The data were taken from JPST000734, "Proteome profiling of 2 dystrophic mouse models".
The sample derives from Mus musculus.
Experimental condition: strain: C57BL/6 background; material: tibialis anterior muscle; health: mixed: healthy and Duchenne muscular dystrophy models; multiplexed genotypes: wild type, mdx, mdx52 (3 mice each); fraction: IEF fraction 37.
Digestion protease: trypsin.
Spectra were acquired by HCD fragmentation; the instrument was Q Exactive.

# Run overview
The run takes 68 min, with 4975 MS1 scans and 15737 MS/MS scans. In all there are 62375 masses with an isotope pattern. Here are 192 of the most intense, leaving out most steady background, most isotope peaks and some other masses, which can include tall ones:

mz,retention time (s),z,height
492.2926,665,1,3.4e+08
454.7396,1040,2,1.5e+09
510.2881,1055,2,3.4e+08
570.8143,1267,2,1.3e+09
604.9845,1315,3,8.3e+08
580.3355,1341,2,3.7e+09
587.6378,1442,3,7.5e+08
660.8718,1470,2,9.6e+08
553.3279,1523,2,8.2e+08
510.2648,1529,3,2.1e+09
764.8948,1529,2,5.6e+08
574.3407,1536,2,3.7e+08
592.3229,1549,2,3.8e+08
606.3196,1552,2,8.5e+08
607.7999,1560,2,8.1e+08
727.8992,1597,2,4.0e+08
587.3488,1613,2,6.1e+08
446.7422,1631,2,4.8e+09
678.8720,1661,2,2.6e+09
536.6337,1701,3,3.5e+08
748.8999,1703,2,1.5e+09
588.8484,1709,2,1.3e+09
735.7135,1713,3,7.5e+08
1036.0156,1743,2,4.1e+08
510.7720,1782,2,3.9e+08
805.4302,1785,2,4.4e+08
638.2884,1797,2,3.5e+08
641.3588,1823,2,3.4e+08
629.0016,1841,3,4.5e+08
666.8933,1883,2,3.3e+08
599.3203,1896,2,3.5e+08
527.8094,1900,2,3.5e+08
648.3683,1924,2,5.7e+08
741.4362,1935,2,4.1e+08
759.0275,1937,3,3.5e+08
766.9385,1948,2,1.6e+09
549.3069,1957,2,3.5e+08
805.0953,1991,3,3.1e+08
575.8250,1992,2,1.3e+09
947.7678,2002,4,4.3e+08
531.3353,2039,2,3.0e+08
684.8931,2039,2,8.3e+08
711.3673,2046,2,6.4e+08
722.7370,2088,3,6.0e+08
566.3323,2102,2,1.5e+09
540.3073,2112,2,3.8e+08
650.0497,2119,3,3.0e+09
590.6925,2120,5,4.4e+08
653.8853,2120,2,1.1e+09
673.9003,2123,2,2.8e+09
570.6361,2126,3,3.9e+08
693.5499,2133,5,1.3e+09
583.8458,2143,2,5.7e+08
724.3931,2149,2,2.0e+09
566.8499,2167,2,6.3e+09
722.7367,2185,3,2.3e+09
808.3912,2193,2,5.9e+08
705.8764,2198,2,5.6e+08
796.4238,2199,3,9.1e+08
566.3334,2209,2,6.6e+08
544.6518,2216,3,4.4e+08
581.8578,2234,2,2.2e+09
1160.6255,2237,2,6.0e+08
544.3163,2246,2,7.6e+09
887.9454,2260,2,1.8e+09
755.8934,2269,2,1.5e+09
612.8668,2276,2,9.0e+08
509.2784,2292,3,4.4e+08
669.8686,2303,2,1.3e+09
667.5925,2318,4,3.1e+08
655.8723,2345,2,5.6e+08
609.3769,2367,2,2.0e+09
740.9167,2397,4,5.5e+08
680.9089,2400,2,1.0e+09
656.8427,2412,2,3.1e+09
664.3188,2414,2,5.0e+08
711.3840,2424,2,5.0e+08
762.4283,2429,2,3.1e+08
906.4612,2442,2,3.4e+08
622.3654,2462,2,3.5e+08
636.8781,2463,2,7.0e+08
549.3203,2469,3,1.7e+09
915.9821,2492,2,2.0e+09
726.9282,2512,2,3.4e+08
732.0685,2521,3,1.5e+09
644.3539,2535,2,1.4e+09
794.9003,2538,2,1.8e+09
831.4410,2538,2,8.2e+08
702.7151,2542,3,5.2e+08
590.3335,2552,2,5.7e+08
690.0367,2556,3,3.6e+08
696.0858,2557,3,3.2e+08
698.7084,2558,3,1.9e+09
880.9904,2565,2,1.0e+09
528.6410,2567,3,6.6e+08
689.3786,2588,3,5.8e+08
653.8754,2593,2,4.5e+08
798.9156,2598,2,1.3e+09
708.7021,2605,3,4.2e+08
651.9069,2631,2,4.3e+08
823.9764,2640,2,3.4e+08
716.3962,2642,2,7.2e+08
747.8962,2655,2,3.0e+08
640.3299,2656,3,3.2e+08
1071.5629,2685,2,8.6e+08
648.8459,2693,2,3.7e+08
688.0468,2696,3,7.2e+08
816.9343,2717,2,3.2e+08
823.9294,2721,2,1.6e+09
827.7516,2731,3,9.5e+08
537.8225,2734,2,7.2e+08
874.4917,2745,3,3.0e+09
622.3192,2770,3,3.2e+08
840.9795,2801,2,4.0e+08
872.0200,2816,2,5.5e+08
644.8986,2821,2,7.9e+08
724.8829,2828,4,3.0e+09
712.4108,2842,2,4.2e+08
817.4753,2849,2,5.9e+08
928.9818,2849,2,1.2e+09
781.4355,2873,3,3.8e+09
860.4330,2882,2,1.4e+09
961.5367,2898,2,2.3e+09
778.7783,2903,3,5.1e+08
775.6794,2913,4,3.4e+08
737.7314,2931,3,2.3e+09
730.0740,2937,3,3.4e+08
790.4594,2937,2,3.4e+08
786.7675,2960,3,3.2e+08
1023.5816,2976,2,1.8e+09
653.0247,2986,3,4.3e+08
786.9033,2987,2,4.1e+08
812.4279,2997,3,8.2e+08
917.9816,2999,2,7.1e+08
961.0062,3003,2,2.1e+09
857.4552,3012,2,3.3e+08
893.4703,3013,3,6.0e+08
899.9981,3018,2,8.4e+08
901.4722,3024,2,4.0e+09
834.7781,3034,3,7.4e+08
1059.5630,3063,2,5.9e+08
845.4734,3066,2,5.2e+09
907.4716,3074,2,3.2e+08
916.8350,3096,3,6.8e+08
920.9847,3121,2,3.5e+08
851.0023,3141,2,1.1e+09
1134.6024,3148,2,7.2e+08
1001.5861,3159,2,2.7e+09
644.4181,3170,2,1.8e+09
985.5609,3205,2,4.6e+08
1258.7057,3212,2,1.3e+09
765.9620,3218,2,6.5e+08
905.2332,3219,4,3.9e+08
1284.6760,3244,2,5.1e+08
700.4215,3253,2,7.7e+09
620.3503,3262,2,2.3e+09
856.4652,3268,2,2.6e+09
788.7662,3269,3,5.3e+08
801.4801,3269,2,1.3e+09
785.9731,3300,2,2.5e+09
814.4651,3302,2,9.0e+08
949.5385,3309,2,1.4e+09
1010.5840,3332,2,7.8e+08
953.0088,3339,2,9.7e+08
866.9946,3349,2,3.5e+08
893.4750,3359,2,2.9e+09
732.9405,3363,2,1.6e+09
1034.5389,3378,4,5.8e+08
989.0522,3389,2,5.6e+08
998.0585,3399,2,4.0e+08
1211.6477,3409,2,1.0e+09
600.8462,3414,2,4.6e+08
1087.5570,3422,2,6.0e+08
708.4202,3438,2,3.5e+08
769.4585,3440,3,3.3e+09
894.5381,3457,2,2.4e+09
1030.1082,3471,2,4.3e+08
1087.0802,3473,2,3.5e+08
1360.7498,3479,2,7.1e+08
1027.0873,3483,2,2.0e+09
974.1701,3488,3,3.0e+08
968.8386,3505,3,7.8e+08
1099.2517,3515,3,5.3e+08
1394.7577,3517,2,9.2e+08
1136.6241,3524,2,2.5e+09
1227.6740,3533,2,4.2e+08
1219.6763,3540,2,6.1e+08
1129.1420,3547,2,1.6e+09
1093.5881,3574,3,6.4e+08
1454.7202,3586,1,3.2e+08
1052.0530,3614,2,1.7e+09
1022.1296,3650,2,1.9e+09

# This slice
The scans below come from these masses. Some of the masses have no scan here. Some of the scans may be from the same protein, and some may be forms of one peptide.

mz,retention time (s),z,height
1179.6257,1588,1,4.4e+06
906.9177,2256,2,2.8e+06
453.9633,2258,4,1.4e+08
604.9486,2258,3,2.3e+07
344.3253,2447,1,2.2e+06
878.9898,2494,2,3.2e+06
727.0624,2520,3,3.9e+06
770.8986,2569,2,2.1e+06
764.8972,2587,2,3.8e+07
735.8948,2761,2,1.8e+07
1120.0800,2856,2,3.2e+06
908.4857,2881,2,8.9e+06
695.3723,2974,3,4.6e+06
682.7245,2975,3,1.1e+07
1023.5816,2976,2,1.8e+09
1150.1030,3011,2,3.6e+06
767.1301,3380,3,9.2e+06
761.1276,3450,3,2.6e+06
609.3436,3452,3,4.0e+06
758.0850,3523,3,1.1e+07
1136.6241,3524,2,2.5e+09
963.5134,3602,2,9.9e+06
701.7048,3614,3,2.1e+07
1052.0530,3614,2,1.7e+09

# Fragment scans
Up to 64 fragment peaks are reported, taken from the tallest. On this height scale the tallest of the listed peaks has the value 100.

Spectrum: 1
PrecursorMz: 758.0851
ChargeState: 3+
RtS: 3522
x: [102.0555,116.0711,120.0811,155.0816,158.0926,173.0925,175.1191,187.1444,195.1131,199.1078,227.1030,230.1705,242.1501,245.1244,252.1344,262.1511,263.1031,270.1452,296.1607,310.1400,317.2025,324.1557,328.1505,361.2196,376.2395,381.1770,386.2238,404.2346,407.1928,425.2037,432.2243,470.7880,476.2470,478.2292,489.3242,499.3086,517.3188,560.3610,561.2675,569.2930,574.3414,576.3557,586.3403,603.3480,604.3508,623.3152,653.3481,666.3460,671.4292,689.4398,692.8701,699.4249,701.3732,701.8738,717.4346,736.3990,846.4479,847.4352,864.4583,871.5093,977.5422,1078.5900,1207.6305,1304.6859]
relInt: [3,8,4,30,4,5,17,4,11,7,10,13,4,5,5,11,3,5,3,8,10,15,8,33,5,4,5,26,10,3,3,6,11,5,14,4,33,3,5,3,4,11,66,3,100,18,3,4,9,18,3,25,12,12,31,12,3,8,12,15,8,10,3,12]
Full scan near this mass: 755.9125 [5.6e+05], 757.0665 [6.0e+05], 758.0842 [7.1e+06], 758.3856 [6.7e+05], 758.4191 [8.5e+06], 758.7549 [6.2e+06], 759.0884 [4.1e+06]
Candidate sequences:
* (tmt)-SSISIPGPPETLQIFDVSR 0.99
Assignments: 175.1191 -> y(1); 262.1511 -> y(2); 361.2196 -> y(3); 476.2470 -> y(4); 623.3152 -> y(5); 736.3990 -> y(6); 864.4583 -> y(7); 977.5422 -> y(8); 1078.5900 -> y(9); 1207.6305 -> y(10); 1304.6859 -> y(11); 701.3732 -> y(12)^2+; 317.2025 -> b(1); 404.2346 -> b(2); 517.3188 -> b(3); 604.3508 -> b(4); 717.4346 -> b(5); 871.5093 -> b(7); 158.0926 -> y(1)-NH3; 245.1244 -> y(2)-NH3; 846.4479 -> y(7)-H2O; 847.4352 -> y(7)-NH3; 386.2238 -> b(2)-H2O; 499.3086 -> b(3)-H2O; 586.3403 -> b(4)-H2O; 699.4249 -> b(5)-H2O; 376.2395 -> a(2); 489.3242 -> a(3); 576.3557 -> a(4); 689.4398 -> a(5); 155.0816 -> internal-PG; 195.1131 -> internal-PP; 199.1078 -> internal-PE-CO; 227.1030 -> internal-PE; 242.1501 -> internal-LQ; 252.1344 -> internal-PGP; 263.1031 -> internal-FD; 310.1400 -> internal-PET-H2O; 324.1557 -> internal-PPE; 328.1505 -> internal-PET; 381.1770 -> internal-GPPE; 425.2037 -> internal-PPET; 478.2292 -> internal-PGPPE; 569.2930 -> internal-PETLQ; 666.3460 -> internal-PPETLQ; 102.0555 -> immonium E; 120.0811 -> immonium F; 230.1705 -> whole tag; 701.8738 -> y(12)^2+ iso1

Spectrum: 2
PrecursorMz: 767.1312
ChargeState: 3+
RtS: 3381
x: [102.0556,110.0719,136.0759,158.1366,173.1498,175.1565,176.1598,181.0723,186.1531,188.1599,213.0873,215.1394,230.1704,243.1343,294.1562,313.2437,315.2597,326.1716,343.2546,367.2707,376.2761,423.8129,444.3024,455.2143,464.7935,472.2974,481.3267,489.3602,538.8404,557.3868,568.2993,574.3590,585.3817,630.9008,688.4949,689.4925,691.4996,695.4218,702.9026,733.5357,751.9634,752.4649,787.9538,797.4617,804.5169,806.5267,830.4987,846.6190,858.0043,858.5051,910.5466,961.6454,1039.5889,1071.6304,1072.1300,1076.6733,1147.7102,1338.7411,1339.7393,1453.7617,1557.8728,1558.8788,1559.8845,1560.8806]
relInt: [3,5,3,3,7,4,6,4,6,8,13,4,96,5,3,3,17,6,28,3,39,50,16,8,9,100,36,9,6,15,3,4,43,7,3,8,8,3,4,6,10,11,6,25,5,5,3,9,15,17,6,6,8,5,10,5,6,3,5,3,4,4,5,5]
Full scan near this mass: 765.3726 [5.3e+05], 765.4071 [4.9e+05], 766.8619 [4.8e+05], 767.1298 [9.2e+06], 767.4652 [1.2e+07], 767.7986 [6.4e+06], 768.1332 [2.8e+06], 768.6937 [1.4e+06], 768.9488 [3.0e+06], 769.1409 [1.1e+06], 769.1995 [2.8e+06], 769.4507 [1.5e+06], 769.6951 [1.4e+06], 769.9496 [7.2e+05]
Candidate sequences:
* (tmt)-LEIPDLELADDLK(tmt)K(tmt) 0.99
Assignments: 376.2761 -> y(1); 733.5357 -> y(2); 367.2707 -> y(2)^2+; 846.6190 -> y(3); 423.8129 -> y(3)^2+; 961.6454 -> y(4); 481.3267 -> y(4)^2+; 1076.6733 -> y(5); 538.8404 -> y(5)^2+; 1147.7102 -> y(6); 574.3590 -> y(6)^2+; 630.9008 -> y(7)^2+; 695.4218 -> y(8)^2+; 751.9634 -> y(9)^2+; 858.0043 -> y(11)^2+; 343.2546 -> b(1); 472.2974 -> b(2); 585.3817 -> b(3); 797.4617 -> b(5); 910.5466 -> b(6); 1039.5889 -> b(7); 1338.7411 -> b(10); 1453.7617 -> b(11); 315.2597 -> a(1); 444.3024 -> a(2); 557.3868 -> a(3); 213.0873 -> internal-PD; 215.1394 -> internal-EI-CO; 243.1343 -> internal-EI; 326.1716 -> internal-IPD; 455.2143 -> internal-EIPD; 568.2993 -> internal-PDLEL; 102.0556 -> immonium E; 230.1704 -> whole tag; 752.4649 -> y(9)^2+ iso1; 858.5051 -> y(11)^2+ iso1; 1339.7393 -> b(10) iso1

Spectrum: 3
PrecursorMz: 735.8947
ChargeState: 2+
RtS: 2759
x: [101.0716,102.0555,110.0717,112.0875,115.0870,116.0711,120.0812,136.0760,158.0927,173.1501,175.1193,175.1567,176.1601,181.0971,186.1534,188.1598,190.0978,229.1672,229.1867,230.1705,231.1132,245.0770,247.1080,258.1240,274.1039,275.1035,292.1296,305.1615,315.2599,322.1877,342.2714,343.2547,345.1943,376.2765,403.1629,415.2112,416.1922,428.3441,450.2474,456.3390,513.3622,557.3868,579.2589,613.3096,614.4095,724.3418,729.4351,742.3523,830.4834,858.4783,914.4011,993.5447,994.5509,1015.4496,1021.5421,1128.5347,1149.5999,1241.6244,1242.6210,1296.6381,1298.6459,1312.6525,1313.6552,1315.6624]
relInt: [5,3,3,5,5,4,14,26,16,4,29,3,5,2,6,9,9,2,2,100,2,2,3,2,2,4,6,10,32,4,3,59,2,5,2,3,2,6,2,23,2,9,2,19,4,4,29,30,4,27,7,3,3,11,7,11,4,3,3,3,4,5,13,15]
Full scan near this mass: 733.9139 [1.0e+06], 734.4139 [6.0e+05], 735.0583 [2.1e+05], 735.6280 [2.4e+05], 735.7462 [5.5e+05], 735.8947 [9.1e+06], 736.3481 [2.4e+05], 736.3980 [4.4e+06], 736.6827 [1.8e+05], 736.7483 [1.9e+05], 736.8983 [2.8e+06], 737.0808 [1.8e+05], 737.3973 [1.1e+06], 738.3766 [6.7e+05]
Candidate sequences:
* (tmt)-LITGN(deam)EYQFR 0.99
Assignments: 175.1193 -> y(1); 322.1877 -> y(2); 450.2474 -> y(3); 613.3096 -> y(4); 742.3523 -> y(5); 914.4011 -> y(7); 1015.4496 -> y(8); 1128.5347 -> y(9); 343.2547 -> b(1); 456.3390 -> b(2); 557.3868 -> b(3); 614.4095 -> b(4); 729.4351 -> b(5); 858.4783 -> b(6); 1021.5421 -> b(7); 1149.5999 -> b(8); 158.0927 -> y(1)-NH3; 305.1615 -> y(2)-NH3; 724.3418 -> y(5)-H2O; 315.2599 -> a(1); 428.3441 -> a(2); 830.4834 -> a(6); 993.5447 -> a(7); 245.0770 -> internal-N(deam)E; 274.1039 -> internal-TGN(deam); 292.1296 -> internal-YQ; 101.0716 -> immonium Q; 102.0555 -> immonium E; 112.0875 -> immonium R-NH3; 120.0812 -> immonium F; 136.0760 -> immonium Y; 230.1705 -> whole tag; 994.5509 -> a(7) iso1

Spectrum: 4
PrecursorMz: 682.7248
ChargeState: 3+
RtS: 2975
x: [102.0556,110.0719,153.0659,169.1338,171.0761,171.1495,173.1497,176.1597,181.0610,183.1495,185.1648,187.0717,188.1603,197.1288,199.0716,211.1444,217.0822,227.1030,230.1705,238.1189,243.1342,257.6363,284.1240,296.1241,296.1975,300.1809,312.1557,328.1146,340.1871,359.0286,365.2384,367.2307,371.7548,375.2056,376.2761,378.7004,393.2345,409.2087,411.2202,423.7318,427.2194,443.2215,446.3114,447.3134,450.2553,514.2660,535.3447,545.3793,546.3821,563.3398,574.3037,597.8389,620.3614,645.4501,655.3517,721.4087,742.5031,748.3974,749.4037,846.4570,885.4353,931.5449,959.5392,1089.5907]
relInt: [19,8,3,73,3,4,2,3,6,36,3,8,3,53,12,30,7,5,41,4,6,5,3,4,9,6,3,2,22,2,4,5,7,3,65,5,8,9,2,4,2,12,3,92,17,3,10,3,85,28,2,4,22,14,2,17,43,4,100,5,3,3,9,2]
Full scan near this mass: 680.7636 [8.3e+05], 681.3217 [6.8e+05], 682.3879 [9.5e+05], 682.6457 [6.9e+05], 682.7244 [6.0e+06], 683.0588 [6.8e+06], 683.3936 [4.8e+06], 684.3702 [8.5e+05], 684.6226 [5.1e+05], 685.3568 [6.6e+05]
Candidate sequences:
* (tmt)-YGIGEPLESEPVVAK(tmt) 0.99
Assignments: 376.2761 -> y(1); 447.3134 -> y(2); 546.3821 -> y(3); 645.4501 -> y(4); 742.5031 -> y(5); 371.7548 -> y(5)^2+; 393.2345 -> b(1); 450.2553 -> b(2); 563.3398 -> b(3); 620.3614 -> b(4); 749.4037 -> b(5); 846.4570 -> b(6); 959.5392 -> b(7); 365.2384 -> a(1); 535.3447 -> a(3); 721.4087 -> a(5); 931.5449 -> a(7); 169.1338 -> internal-PV-CO; 183.1495 -> internal-PL-CO; 187.0717 -> internal-GE; 197.1288 -> internal-PV; 199.0716 -> internal-ES-H2O; 211.1444 -> internal-PL; 217.0822 -> internal-ES; 227.1030 -> internal-EP; 243.1342 -> internal-LE; 284.1240 -> internal-GEP; 296.1975 -> internal-PVV; 340.1871 -> internal-EPL; 427.2194 -> internal-PLES; 102.0556 -> immonium E; 230.1705 -> whole tag

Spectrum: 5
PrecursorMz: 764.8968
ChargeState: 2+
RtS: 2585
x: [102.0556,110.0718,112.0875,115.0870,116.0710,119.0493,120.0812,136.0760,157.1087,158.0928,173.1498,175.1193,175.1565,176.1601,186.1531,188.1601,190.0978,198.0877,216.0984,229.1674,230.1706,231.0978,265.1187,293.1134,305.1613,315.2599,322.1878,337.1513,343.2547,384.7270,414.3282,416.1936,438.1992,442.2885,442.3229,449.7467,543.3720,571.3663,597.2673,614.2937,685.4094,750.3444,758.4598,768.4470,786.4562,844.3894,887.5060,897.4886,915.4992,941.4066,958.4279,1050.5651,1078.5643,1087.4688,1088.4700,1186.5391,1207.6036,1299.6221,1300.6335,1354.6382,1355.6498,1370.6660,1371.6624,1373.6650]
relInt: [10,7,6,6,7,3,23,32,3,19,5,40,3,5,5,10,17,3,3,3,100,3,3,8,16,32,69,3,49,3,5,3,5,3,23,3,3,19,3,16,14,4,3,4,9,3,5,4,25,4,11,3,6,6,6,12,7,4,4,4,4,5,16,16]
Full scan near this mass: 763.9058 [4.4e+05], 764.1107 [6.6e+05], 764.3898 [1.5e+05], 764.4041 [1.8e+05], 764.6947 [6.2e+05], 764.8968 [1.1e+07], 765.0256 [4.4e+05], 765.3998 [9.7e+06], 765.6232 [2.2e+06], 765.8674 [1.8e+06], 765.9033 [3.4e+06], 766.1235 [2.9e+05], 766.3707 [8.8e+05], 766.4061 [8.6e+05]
Candidate sequences:
* (tmt)-LVENTEYEFR 0.99
Assignments: 175.1193 -> y(1); 322.1878 -> y(2); 614.2937 -> y(4); 844.3894 -> y(6); 958.4279 -> y(7); 1087.4688 -> y(8); 1186.5391 -> y(9); 343.2547 -> b(1); 442.3229 -> b(2); 571.3663 -> b(3); 685.4094 -> b(4); 786.4562 -> b(5); 915.4992 -> b(6); 1078.5643 -> b(7); 1207.6036 -> b(8); 157.1087 -> y(1)-H2O; 158.0928 -> y(1)-NH3; 305.1613 -> y(2)-NH3; 597.2673 -> y(4)-NH3; 941.4066 -> y(7)-NH3; 768.4470 -> b(5)-H2O; 897.4886 -> b(6)-H2O; 315.2599 -> a(1); 414.3282 -> a(2); 543.3720 -> a(3); 758.4598 -> a(5); 887.5060 -> a(6); 1050.5651 -> a(7); 198.0877 -> internal-NT-H2O; 216.0984 -> internal-NT; 231.0978 -> internal-TE; 265.1187 -> internal-EY-CO; 293.1134 -> internal-EY; 102.0556 -> immonium E; 112.0875 -> immonium R-NH3; 120.0812 -> immonium F; 136.0760 -> immonium Y; 230.1706 -> whole tag; 1088.4700 -> y(8) iso1

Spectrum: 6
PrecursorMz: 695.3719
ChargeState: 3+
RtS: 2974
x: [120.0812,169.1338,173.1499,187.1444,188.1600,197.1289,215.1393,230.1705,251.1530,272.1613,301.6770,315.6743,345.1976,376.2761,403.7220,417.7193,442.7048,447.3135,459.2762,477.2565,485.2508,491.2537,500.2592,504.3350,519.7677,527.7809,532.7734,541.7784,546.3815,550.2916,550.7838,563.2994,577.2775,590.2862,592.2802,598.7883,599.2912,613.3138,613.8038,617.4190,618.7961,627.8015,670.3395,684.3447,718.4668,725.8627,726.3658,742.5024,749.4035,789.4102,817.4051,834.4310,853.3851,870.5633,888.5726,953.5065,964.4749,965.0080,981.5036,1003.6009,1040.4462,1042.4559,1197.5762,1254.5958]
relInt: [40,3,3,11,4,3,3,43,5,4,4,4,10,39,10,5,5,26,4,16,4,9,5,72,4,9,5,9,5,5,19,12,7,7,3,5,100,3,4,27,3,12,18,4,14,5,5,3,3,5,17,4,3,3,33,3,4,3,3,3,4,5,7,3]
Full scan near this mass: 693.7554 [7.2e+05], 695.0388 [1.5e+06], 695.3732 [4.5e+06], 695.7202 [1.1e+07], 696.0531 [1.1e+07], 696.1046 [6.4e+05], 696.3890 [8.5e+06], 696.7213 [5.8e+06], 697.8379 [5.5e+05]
Candidate sequences:
* (tmt)-YGIGEPLESEPVVAK(tmt) with a potassium ion in place of a proton (+37.956 Da) (unlocalised) 0.40
* something unlisted 0.60
Assignments: 376.2761 -> y(1); 447.3135 -> y(2); 546.3815 -> y(3); 742.5024 -> y(5); 749.4035 -> b(5); 230.1705 -> whole tag

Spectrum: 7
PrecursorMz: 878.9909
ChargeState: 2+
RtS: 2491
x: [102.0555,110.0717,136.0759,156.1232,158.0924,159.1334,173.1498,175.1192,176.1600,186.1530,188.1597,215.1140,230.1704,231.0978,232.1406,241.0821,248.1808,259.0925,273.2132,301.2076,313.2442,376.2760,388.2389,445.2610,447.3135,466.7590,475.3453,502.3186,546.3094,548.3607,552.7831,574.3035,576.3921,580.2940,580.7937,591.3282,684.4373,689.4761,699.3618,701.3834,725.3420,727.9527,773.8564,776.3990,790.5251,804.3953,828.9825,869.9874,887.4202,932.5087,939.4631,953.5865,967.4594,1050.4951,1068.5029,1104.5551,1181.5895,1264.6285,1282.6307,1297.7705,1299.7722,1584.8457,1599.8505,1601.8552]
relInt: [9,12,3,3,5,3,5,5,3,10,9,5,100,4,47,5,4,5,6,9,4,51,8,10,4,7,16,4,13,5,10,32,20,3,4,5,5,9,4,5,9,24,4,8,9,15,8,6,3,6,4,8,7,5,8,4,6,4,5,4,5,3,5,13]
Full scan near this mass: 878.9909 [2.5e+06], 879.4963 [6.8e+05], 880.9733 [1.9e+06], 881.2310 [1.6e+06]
Candidate sequences:
* (tmt)-SDSGK(succ)YTLTVK(tmt) 0.90
Assignments: 376.2760 -> y(1); 475.3453 -> y(2); 576.3921 -> y(3); 689.4761 -> y(4); 790.5251 -> y(5); 953.5865 -> y(6); 804.3953 -> b(5); 967.4594 -> b(6); 1068.5029 -> b(7); 1181.5895 -> b(8); 1282.6307 -> b(9); 1050.4951 -> b(7)-H2O; 1264.6285 -> b(9)-H2O; 776.3990 -> a(5); 939.4631 -> a(6); 869.9874 -> p-H2O^2+; 136.0759 -> immonium Y; 230.1704 -> whole tag

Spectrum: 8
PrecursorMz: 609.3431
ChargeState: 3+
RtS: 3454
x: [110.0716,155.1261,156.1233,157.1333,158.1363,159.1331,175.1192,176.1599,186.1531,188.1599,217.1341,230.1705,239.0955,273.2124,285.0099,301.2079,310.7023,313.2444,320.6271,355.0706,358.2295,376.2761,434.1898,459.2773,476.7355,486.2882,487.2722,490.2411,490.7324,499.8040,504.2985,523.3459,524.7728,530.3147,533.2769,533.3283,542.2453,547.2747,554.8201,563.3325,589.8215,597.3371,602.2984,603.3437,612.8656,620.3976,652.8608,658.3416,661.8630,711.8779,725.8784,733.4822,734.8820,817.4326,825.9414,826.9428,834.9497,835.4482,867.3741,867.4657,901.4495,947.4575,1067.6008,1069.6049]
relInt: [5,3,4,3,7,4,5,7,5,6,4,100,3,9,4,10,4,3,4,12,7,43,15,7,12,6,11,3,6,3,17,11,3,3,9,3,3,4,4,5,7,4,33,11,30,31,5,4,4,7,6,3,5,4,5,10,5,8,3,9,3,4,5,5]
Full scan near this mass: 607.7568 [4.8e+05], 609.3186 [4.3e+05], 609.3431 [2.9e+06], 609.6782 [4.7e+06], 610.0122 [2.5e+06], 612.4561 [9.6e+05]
Candidate sequences: no confident match

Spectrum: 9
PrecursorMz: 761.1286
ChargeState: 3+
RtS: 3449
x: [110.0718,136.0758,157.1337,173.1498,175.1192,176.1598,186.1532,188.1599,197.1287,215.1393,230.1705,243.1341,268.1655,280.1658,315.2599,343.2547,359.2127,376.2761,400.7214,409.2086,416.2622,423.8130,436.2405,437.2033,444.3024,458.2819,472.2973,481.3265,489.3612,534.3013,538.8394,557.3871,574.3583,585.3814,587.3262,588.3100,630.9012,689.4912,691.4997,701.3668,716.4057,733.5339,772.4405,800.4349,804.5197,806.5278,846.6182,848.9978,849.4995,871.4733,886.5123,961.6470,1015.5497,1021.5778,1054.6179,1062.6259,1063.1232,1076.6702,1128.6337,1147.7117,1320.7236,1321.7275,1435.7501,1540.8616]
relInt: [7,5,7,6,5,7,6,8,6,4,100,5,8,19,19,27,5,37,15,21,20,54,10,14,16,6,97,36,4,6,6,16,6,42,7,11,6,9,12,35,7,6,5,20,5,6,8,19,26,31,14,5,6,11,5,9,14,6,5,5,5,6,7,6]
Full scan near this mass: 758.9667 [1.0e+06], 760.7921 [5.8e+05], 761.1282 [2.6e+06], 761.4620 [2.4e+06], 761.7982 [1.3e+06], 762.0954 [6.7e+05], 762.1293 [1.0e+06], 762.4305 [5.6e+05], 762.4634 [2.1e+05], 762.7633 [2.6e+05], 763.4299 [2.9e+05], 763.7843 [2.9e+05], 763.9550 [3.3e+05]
Relative to scan 2, the neutral mass is about 18.01 Da lighter. Shared peaks include that scan's y(3)^2+, y(4), y(4)^2+, y(5), y(5)^2+, y(6), y(6)^2+ and y(7)^2+. Shifted by that mass, divided by the ion's charge: that scan's b(7) to 1021.5778, b(10) to 1320.7236, b(11) to 1435.7501, y(11)^2+ to 848.9978.
Candidate sequences:
* (tmt)-LEIPD(-h2o)LELADDLK(tmt)K(tmt) 0.70
* (tmt)-LEIPDLE(-h2o)LADDLK(tmt)K(tmt) 0.15
* something unlisted 0.15
Assignments (first sequence): 376.2761 -> y(1); 733.5339 -> y(2); 846.6182 -> y(3); 423.8130 -> y(3)^2+; 961.6470 -> y(4); 481.3265 -> y(4)^2+; 1076.6702 -> y(5); 538.8394 -> y(5)^2+; 1147.7117 -> y(6); 574.3583 -> y(6)^2+; 630.9012 -> y(7)^2+; 848.9978 -> y(11)^2+; 343.2547 -> b(1); 472.2973 -> b(2); 585.3814 -> b(3); 1021.5778 -> b(7); 1320.7236 -> b(10); 1435.7501 -> b(11); 315.2599 -> a(1); 444.3024 -> a(2); 557.3871 -> a(3); 215.1393 -> internal-EI-CO; 243.1341 -> internal-EI; 437.2033 -> internal-EIPD(-h2o); 230.1705 -> whole tag; 849.4995 -> y(11)^2+ iso1; 1321.7275 -> b(10) iso1

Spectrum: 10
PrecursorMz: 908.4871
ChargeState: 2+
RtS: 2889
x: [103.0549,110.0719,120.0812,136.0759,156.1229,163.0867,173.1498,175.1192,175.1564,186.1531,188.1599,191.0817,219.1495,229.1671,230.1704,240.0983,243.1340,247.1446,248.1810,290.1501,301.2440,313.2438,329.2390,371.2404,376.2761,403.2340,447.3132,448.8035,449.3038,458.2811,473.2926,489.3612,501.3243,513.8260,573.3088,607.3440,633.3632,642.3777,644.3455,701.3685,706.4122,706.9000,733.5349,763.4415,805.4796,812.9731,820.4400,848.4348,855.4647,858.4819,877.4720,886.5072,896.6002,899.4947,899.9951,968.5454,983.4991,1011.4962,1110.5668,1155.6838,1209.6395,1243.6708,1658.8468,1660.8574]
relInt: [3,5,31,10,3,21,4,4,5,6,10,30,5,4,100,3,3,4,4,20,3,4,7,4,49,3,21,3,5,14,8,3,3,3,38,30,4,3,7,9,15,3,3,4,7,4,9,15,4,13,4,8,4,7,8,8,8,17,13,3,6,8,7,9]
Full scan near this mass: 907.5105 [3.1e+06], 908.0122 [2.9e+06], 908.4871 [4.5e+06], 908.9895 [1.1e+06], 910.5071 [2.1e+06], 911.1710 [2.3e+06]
Candidate sequences:
* (tmt)-K(succ)DAGFYVVC(cam)AK(tmt) 0.90
Assignments: 376.2761 -> y(1); 447.3132 -> y(2); 607.3440 -> y(3); 706.4122 -> y(4); 805.4796 -> y(5); 968.5454 -> y(6); 1243.6708 -> y(9); 458.2811 -> b(1); 573.3088 -> b(2); 644.3455 -> b(3); 701.3685 -> b(4); 848.4348 -> b(5); 1011.4962 -> b(6); 1110.5668 -> b(7); 1209.6395 -> b(8); 820.4400 -> a(5); 983.4991 -> a(6); 120.0812 -> immonium F; 136.0759 -> immonium Y; 230.1704 -> whole tag

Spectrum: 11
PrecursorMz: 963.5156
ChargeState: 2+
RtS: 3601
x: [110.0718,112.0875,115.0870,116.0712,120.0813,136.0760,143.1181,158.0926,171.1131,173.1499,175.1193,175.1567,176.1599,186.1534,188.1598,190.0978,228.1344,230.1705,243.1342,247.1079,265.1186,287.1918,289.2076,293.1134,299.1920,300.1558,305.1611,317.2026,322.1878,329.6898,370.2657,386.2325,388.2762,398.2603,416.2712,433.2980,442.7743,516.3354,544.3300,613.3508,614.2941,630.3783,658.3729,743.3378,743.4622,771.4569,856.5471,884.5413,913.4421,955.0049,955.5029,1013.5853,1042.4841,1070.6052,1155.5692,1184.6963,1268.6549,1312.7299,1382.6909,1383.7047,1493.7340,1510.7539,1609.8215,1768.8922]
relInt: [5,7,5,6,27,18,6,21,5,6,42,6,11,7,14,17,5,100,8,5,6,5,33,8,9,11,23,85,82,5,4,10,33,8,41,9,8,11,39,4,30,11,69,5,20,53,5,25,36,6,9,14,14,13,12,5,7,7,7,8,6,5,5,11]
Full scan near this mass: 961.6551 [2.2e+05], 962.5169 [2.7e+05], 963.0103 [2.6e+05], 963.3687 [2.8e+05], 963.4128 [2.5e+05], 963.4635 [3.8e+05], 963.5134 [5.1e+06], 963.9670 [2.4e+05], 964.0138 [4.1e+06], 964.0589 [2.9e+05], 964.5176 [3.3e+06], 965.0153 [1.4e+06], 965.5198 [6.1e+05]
Candidate sequences:
* (tmt)-SVQNLIEGLEYEFR 0.99
Assignments: 175.1193 -> y(1); 322.1878 -> y(2); 614.2941 -> y(4); 743.3378 -> y(5); 913.4421 -> y(7); 1042.4841 -> y(8); 1155.5692 -> y(9); 1268.6549 -> y(10); 1382.6909 -> y(11); 1510.7539 -> y(12); 1609.8215 -> y(13); 317.2026 -> b(1); 416.2712 -> b(2); 544.3300 -> b(3); 658.3729 -> b(4); 771.4569 -> b(5); 884.5413 -> b(6); 1013.5853 -> b(7); 1070.6052 -> b(8); 1312.7299 -> b(10); 158.0926 -> y(1)-NH3; 305.1611 -> y(2)-NH3; 1493.7340 -> y(12)-NH3; 398.2603 -> b(2)-H2O; 289.2076 -> a(1); 388.2762 -> a(2); 516.3354 -> a(3); 630.3783 -> a(4); 743.4622 -> a(5); 856.5471 -> a(6); 955.0049 -> p-NH3^2+; 143.1181 -> internal-GL-CO; 171.1131 -> internal-GL; 228.1344 -> internal-VQ; 243.1342 -> internal-IE; 265.1186 -> internal-EY-CO; 293.1134 -> internal-EY; 300.1558 -> internal-IEG; 112.0875 -> immonium R-NH3; 120.0813 -> immonium F; 136.0760 -> immonium Y; 230.1705 -> whole tag; 955.5029 -> p-NH3^2+ iso1; 1383.7047 -> y(11) iso1

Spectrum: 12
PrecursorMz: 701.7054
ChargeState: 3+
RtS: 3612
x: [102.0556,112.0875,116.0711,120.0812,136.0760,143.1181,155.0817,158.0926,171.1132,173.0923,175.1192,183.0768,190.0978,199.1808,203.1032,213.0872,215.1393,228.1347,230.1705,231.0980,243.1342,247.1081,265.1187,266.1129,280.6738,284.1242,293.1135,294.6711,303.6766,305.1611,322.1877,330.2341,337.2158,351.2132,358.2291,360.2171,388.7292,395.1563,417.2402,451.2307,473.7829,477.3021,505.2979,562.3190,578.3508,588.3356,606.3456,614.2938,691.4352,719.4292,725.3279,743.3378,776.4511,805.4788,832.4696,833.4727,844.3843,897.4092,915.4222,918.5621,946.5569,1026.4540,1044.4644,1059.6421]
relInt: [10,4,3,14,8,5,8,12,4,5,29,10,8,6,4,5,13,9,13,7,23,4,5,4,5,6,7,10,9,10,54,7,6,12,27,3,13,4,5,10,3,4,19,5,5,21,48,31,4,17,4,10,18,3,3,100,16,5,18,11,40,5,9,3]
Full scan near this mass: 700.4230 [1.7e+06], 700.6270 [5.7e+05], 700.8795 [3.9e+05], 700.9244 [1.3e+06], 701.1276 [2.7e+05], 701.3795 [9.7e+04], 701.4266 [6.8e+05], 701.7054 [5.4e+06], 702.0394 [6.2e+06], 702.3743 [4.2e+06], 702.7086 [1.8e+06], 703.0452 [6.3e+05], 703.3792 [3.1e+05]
Candidate sequences:
* (tmt)-QFTIGGLLEATEYEFR 0.99
Assignments: 175.1192 -> y(1); 322.1877 -> y(2); 451.2307 -> y(3); 614.2938 -> y(4); 743.3378 -> y(5); 844.3843 -> y(6); 915.4222 -> y(7); 1044.4644 -> y(8); 358.2291 -> b(1); 505.2979 -> b(2); 606.3456 -> b(3); 719.4292 -> b(4); 776.4511 -> b(5); 833.4727 -> b(6); 946.5569 -> b(7); 1059.6421 -> b(8); 158.0926 -> y(1)-NH3; 305.1611 -> y(2)-NH3; 725.3279 -> y(5)-H2O; 897.4092 -> y(7)-H2O; 1026.4540 -> y(8)-H2O; 588.3356 -> b(3)-H2O; 330.2341 -> a(1); 477.3021 -> a(2); 578.3508 -> a(3); 691.4352 -> a(4); 805.4788 -> a(6); 918.5621 -> a(7); 143.1181 -> internal-IG-CO; 155.0817 -> internal-AT-H2O; 171.1132 -> internal-IG; 173.0923 -> internal-AT; 203.1032 -> internal-TE-CO; 213.0872 -> internal-TE-H2O; 215.1393 -> internal-TI; 228.1347 -> internal-IGG; 231.0980 -> internal-TE; 243.1342 -> internal-LE; 265.1187 -> internal-EY-CO; 293.1135 -> internal-EY; 102.0556 -> immonium E; 112.0875 -> immonium R-NH3; 120.0812 -> immonium F; 136.0760 -> immonium Y; 230.1705 -> whole tag

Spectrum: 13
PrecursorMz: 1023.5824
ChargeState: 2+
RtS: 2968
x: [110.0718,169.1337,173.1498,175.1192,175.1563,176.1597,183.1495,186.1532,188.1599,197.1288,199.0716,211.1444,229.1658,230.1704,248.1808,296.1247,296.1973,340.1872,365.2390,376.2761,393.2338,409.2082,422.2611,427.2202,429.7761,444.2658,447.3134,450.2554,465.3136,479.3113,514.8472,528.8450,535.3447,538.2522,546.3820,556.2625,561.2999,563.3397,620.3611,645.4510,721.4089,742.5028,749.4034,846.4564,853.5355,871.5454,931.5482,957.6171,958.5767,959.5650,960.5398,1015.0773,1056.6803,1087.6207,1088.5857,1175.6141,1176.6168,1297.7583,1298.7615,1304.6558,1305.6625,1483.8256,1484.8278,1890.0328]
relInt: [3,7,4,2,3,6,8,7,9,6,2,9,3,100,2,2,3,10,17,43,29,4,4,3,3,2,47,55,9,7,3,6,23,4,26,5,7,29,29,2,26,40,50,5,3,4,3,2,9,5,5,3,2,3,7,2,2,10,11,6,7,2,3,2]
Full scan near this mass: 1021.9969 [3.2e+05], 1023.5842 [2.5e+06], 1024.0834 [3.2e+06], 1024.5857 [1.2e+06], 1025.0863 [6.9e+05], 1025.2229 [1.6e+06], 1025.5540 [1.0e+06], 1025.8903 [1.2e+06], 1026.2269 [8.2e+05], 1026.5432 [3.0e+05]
Same neutral mass as scan 4, in a different charge state and at about the same time. Recurring here: scan 4's b(4), b(5), b(6), y(1), y(2), y(3), y(4) and y(5).
Candidate sequences:
* (tmt)-YGIGEPLESEPVVAK(tmt) 0.99
Assignments: 376.2761 -> y(1); 447.3134 -> y(2); 546.3820 -> y(3); 645.4510 -> y(4); 742.5028 -> y(5); 871.5454 -> y(6); 958.5767 -> y(7); 1087.6207 -> y(8); 1297.7583 -> y(10); 1483.8256 -> y(12); 393.2338 -> b(1); 450.2554 -> b(2); 563.3397 -> b(3); 620.3611 -> b(4); 749.4034 -> b(5); 846.4564 -> b(6); 1088.5857 -> b(8); 1175.6141 -> b(9); 1304.6558 -> b(10); 853.5355 -> y(6)-H2O; 365.2390 -> a(1); 422.2611 -> a(2); 535.3447 -> a(3); 721.4089 -> a(5); 169.1337 -> internal-PV-CO; 183.1495 -> internal-PL-CO; 197.1288 -> internal-PV; 211.1444 -> internal-PL; 296.1973 -> internal-PVV; 340.1872 -> internal-EPL; 427.2202 -> internal-PLES; 556.2625 -> internal-PLESE; 230.1704 -> whole tag; 1176.6168 -> b(9) iso1; 1298.7615 -> y(10) iso1; 1305.6625 -> b(10) iso1; 1484.8278 -> y(12) iso1

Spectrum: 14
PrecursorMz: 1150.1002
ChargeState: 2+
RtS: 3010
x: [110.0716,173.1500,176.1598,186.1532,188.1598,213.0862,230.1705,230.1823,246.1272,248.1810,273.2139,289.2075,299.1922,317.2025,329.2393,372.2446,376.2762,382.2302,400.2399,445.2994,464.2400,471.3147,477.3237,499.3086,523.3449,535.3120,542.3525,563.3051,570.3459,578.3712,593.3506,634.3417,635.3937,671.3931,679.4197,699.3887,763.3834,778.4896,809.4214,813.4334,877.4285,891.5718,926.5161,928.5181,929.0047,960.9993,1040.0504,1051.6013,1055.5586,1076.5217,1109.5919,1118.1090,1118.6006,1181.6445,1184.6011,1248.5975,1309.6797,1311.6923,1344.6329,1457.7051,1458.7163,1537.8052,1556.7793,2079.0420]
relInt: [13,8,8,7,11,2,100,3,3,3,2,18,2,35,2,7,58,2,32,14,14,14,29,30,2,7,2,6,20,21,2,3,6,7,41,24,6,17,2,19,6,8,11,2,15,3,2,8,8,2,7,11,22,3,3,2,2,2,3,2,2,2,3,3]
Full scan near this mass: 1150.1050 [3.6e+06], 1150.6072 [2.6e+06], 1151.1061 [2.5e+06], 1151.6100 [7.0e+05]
Candidate sequences:
* (tmt)-SM(ox)VAENLEEC(cam)IVTTTK(tmt) 0.99
Assignments: 376.2762 -> y(1); 477.3237 -> y(2); 578.3712 -> y(3); 679.4197 -> y(4); 778.4896 -> y(5); 891.5718 -> y(6); 1051.6013 -> y(7); 1309.6797 -> y(9); 317.2025 -> b(1); 464.2400 -> b(2); 563.3051 -> b(3); 634.3417 -> b(4); 763.3834 -> b(5); 877.4285 -> b(6); 1248.5975 -> b(9); 400.2399 -> b(2)-CH4SO; 499.3086 -> b(3)-CH4SO; 570.3459 -> b(4)-CH4SO; 699.3887 -> b(5)-CH4SO; 813.4334 -> b(6)-CH4SO; 926.5161 -> b(7)-CH4SO; 1055.5586 -> b(8)-CH4SO; 1184.6011 -> b(9)-CH4SO; 1344.6329 -> b(10)-CH4SO; 1457.7051 -> b(11)-CH4SO; 1556.7793 -> b(12)-CH4SO; 289.2075 -> a(1); 535.3120 -> a(3); 230.1705 -> whole tag; 1458.7163 -> b(11)-CH4SO iso1

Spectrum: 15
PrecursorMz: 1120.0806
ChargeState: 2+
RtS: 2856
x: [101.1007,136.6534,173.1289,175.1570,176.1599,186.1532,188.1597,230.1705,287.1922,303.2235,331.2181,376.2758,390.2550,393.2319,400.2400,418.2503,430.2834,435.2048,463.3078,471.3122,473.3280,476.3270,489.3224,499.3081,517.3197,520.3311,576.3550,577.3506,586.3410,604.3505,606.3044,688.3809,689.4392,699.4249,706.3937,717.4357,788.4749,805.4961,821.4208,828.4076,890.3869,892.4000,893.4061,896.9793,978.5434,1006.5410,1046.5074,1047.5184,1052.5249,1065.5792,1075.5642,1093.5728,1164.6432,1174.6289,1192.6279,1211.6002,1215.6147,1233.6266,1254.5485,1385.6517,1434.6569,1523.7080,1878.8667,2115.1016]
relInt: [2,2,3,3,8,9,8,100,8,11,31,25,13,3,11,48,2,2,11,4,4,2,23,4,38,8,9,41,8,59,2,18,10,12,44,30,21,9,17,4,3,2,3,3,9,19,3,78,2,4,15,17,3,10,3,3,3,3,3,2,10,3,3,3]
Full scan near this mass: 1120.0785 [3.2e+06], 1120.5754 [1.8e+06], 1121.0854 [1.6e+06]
Candidate sequences:
* (tmt)-TSVSLAW(diox)SVPEDEGGSK(tmt) 0.90
Assignments: 376.2758 -> y(1); 463.3078 -> y(2); 520.3311 -> y(3); 577.3506 -> y(4); 706.3937 -> y(5); 821.4208 -> y(6); 1047.5184 -> y(8); 1233.6266 -> y(10); 331.2181 -> b(1); 418.2503 -> b(2); 517.3197 -> b(3); 604.3505 -> b(4); 717.4357 -> b(5); 788.4749 -> b(6); 1006.5410 -> b(7); 1093.5728 -> b(8); 688.3809 -> y(5)-H2O; 1215.6147 -> y(10)-H2O; 1434.6569 -> y(11)-NH3; 400.2400 -> b(2)-H2O; 499.3081 -> b(3)-H2O; 586.3410 -> b(4)-H2O; 699.4249 -> b(5)-H2O; 1075.5642 -> b(8)-H2O; 1174.6289 -> b(9)-H2O; 303.2235 -> a(1); 390.2550 -> a(2); 489.3224 -> a(3); 576.3550 -> a(4); 689.4392 -> a(5); 978.5434 -> a(7); 1065.5792 -> a(8); 230.1705 -> whole tag

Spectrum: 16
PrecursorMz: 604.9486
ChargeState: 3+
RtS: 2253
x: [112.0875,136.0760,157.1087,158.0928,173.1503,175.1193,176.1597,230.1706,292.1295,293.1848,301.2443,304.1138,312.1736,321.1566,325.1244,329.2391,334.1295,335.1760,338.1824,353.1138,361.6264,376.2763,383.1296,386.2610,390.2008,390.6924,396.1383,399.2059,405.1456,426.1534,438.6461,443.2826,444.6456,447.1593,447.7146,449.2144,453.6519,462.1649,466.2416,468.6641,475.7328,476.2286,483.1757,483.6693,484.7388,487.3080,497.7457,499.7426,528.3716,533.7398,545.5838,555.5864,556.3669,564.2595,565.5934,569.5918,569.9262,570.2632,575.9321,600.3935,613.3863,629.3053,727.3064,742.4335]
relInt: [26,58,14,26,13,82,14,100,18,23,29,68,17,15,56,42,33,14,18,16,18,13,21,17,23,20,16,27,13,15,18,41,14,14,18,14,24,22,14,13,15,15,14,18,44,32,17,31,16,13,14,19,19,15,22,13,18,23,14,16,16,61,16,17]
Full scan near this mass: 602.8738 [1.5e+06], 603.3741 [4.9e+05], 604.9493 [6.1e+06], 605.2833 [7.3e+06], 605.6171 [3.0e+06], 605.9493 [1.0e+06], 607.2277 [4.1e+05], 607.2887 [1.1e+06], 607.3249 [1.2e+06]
Candidate sequences:
* (tmt)-VTGLTENSDYQYR + a calcium ion in place of two protons (+37.947 Da) (site open) 0.90
Assignments: 175.1193 -> y(1); 338.1824 -> y(2); 466.2416 -> y(3); 629.3053 -> y(4); 329.2391 -> b(1); 487.3080 -> b(3); 600.3935 -> b(4); 157.1087 -> y(1)-H2O; 158.0928 -> y(1)-NH3; 321.1566 -> y(2)-NH3; 449.2144 -> y(3)-NH3; 383.1296 -> y(5)-NH3^2+; 426.1534 -> y(6)-H2O^2+; 483.1757 -> y(7)-H2O^2+; 483.6693 -> y(7)-NH3^2+; 301.2443 -> a(1); 112.0875 -> immonium R-NH3; 136.0760 -> immonium Y; 230.1706 -> whole tag

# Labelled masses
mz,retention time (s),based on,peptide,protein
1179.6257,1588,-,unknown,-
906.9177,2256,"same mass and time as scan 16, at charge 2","(tmt)-VTGLTENSDYQYR and a calcium ion in place of two protons (+37.947 Da), position not fixed by the fragments",Ttn
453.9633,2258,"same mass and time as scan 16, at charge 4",(tmt)-VTGLTENSDYQYR with a calcium ion in place of two protons (+37.947 Da); the site is not settled,Ttn
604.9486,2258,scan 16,(tmt)-VTGLTENSDYQYR with a calcium ion in place of two protons (+37.947 Da); the site is not settled,Ttn
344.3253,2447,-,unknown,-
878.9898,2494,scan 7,(tmt)-SDSGK(succ)YTLTVK(tmt),Ttn
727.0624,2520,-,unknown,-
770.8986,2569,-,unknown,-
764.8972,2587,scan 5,(tmt)-LVENTEYEFR,Ttn
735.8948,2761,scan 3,(tmt)-LITGN(deam)EYQFR,Ttn
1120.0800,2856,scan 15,(tmt)-TSVSLAW(diox)SVPEDEGGSK(tmt),Ttn
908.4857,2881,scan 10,(tmt)-K(succ)DAGFYVVC(cam)AK(tmt),Ttn
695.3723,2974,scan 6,"(tmt)-YGIGEPLESEPVVAK(tmt) and a potassium ion in place of a proton (+37.956 Da), position not fixed by the fragments (only a guess)","Ttn, if the peptide is right"
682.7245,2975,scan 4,(tmt)-YGIGEPLESEPVVAK(tmt),Ttn
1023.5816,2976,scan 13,(tmt)-YGIGEPLESEPVVAK(tmt),Ttn
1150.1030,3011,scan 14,(tmt)-SM(ox)VAENLEEC(cam)IVTTTK(tmt),Ttn
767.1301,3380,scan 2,(tmt)-LEIPDLELADDLK(tmt)K(tmt),Ttn
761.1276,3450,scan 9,(tmt)-LEIPD(-h2o)LELADDLK(tmt)K(tmt) (site uncertain),Ttn
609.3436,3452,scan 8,unknown,-
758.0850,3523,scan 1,(tmt)-SSISIPGPPETLQIFDVSR,Ttn
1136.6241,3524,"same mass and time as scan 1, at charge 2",(tmt)-SSISIPGPPETLQIFDVSR,Ttn
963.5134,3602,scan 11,(tmt)-SVQNLIEGLEYEFR,Ttn
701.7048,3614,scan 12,(tmt)-QFTIGGLLEATEYEFR,Ttn
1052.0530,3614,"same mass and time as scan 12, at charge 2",(tmt)-QFTIGGLLEATEYEFR,Ttn

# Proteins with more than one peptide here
- Scans 1, 2, 3, 4, 5, 7, 9, 10, 11, 12, 13, 14, 15 and 16: 12 peptides of Titin (Ttn, A2ASS6). These scans cover residues 28803-28818, 28835-28849, 28916-28928, 29905-29914, 30397-30406, 30902-30912, 31230-31243, 31716-31734, 31836-31852, 32278-32293, 32674-32687 and 32883-32893 of its 35213 residues. Scan 6 may belong here too.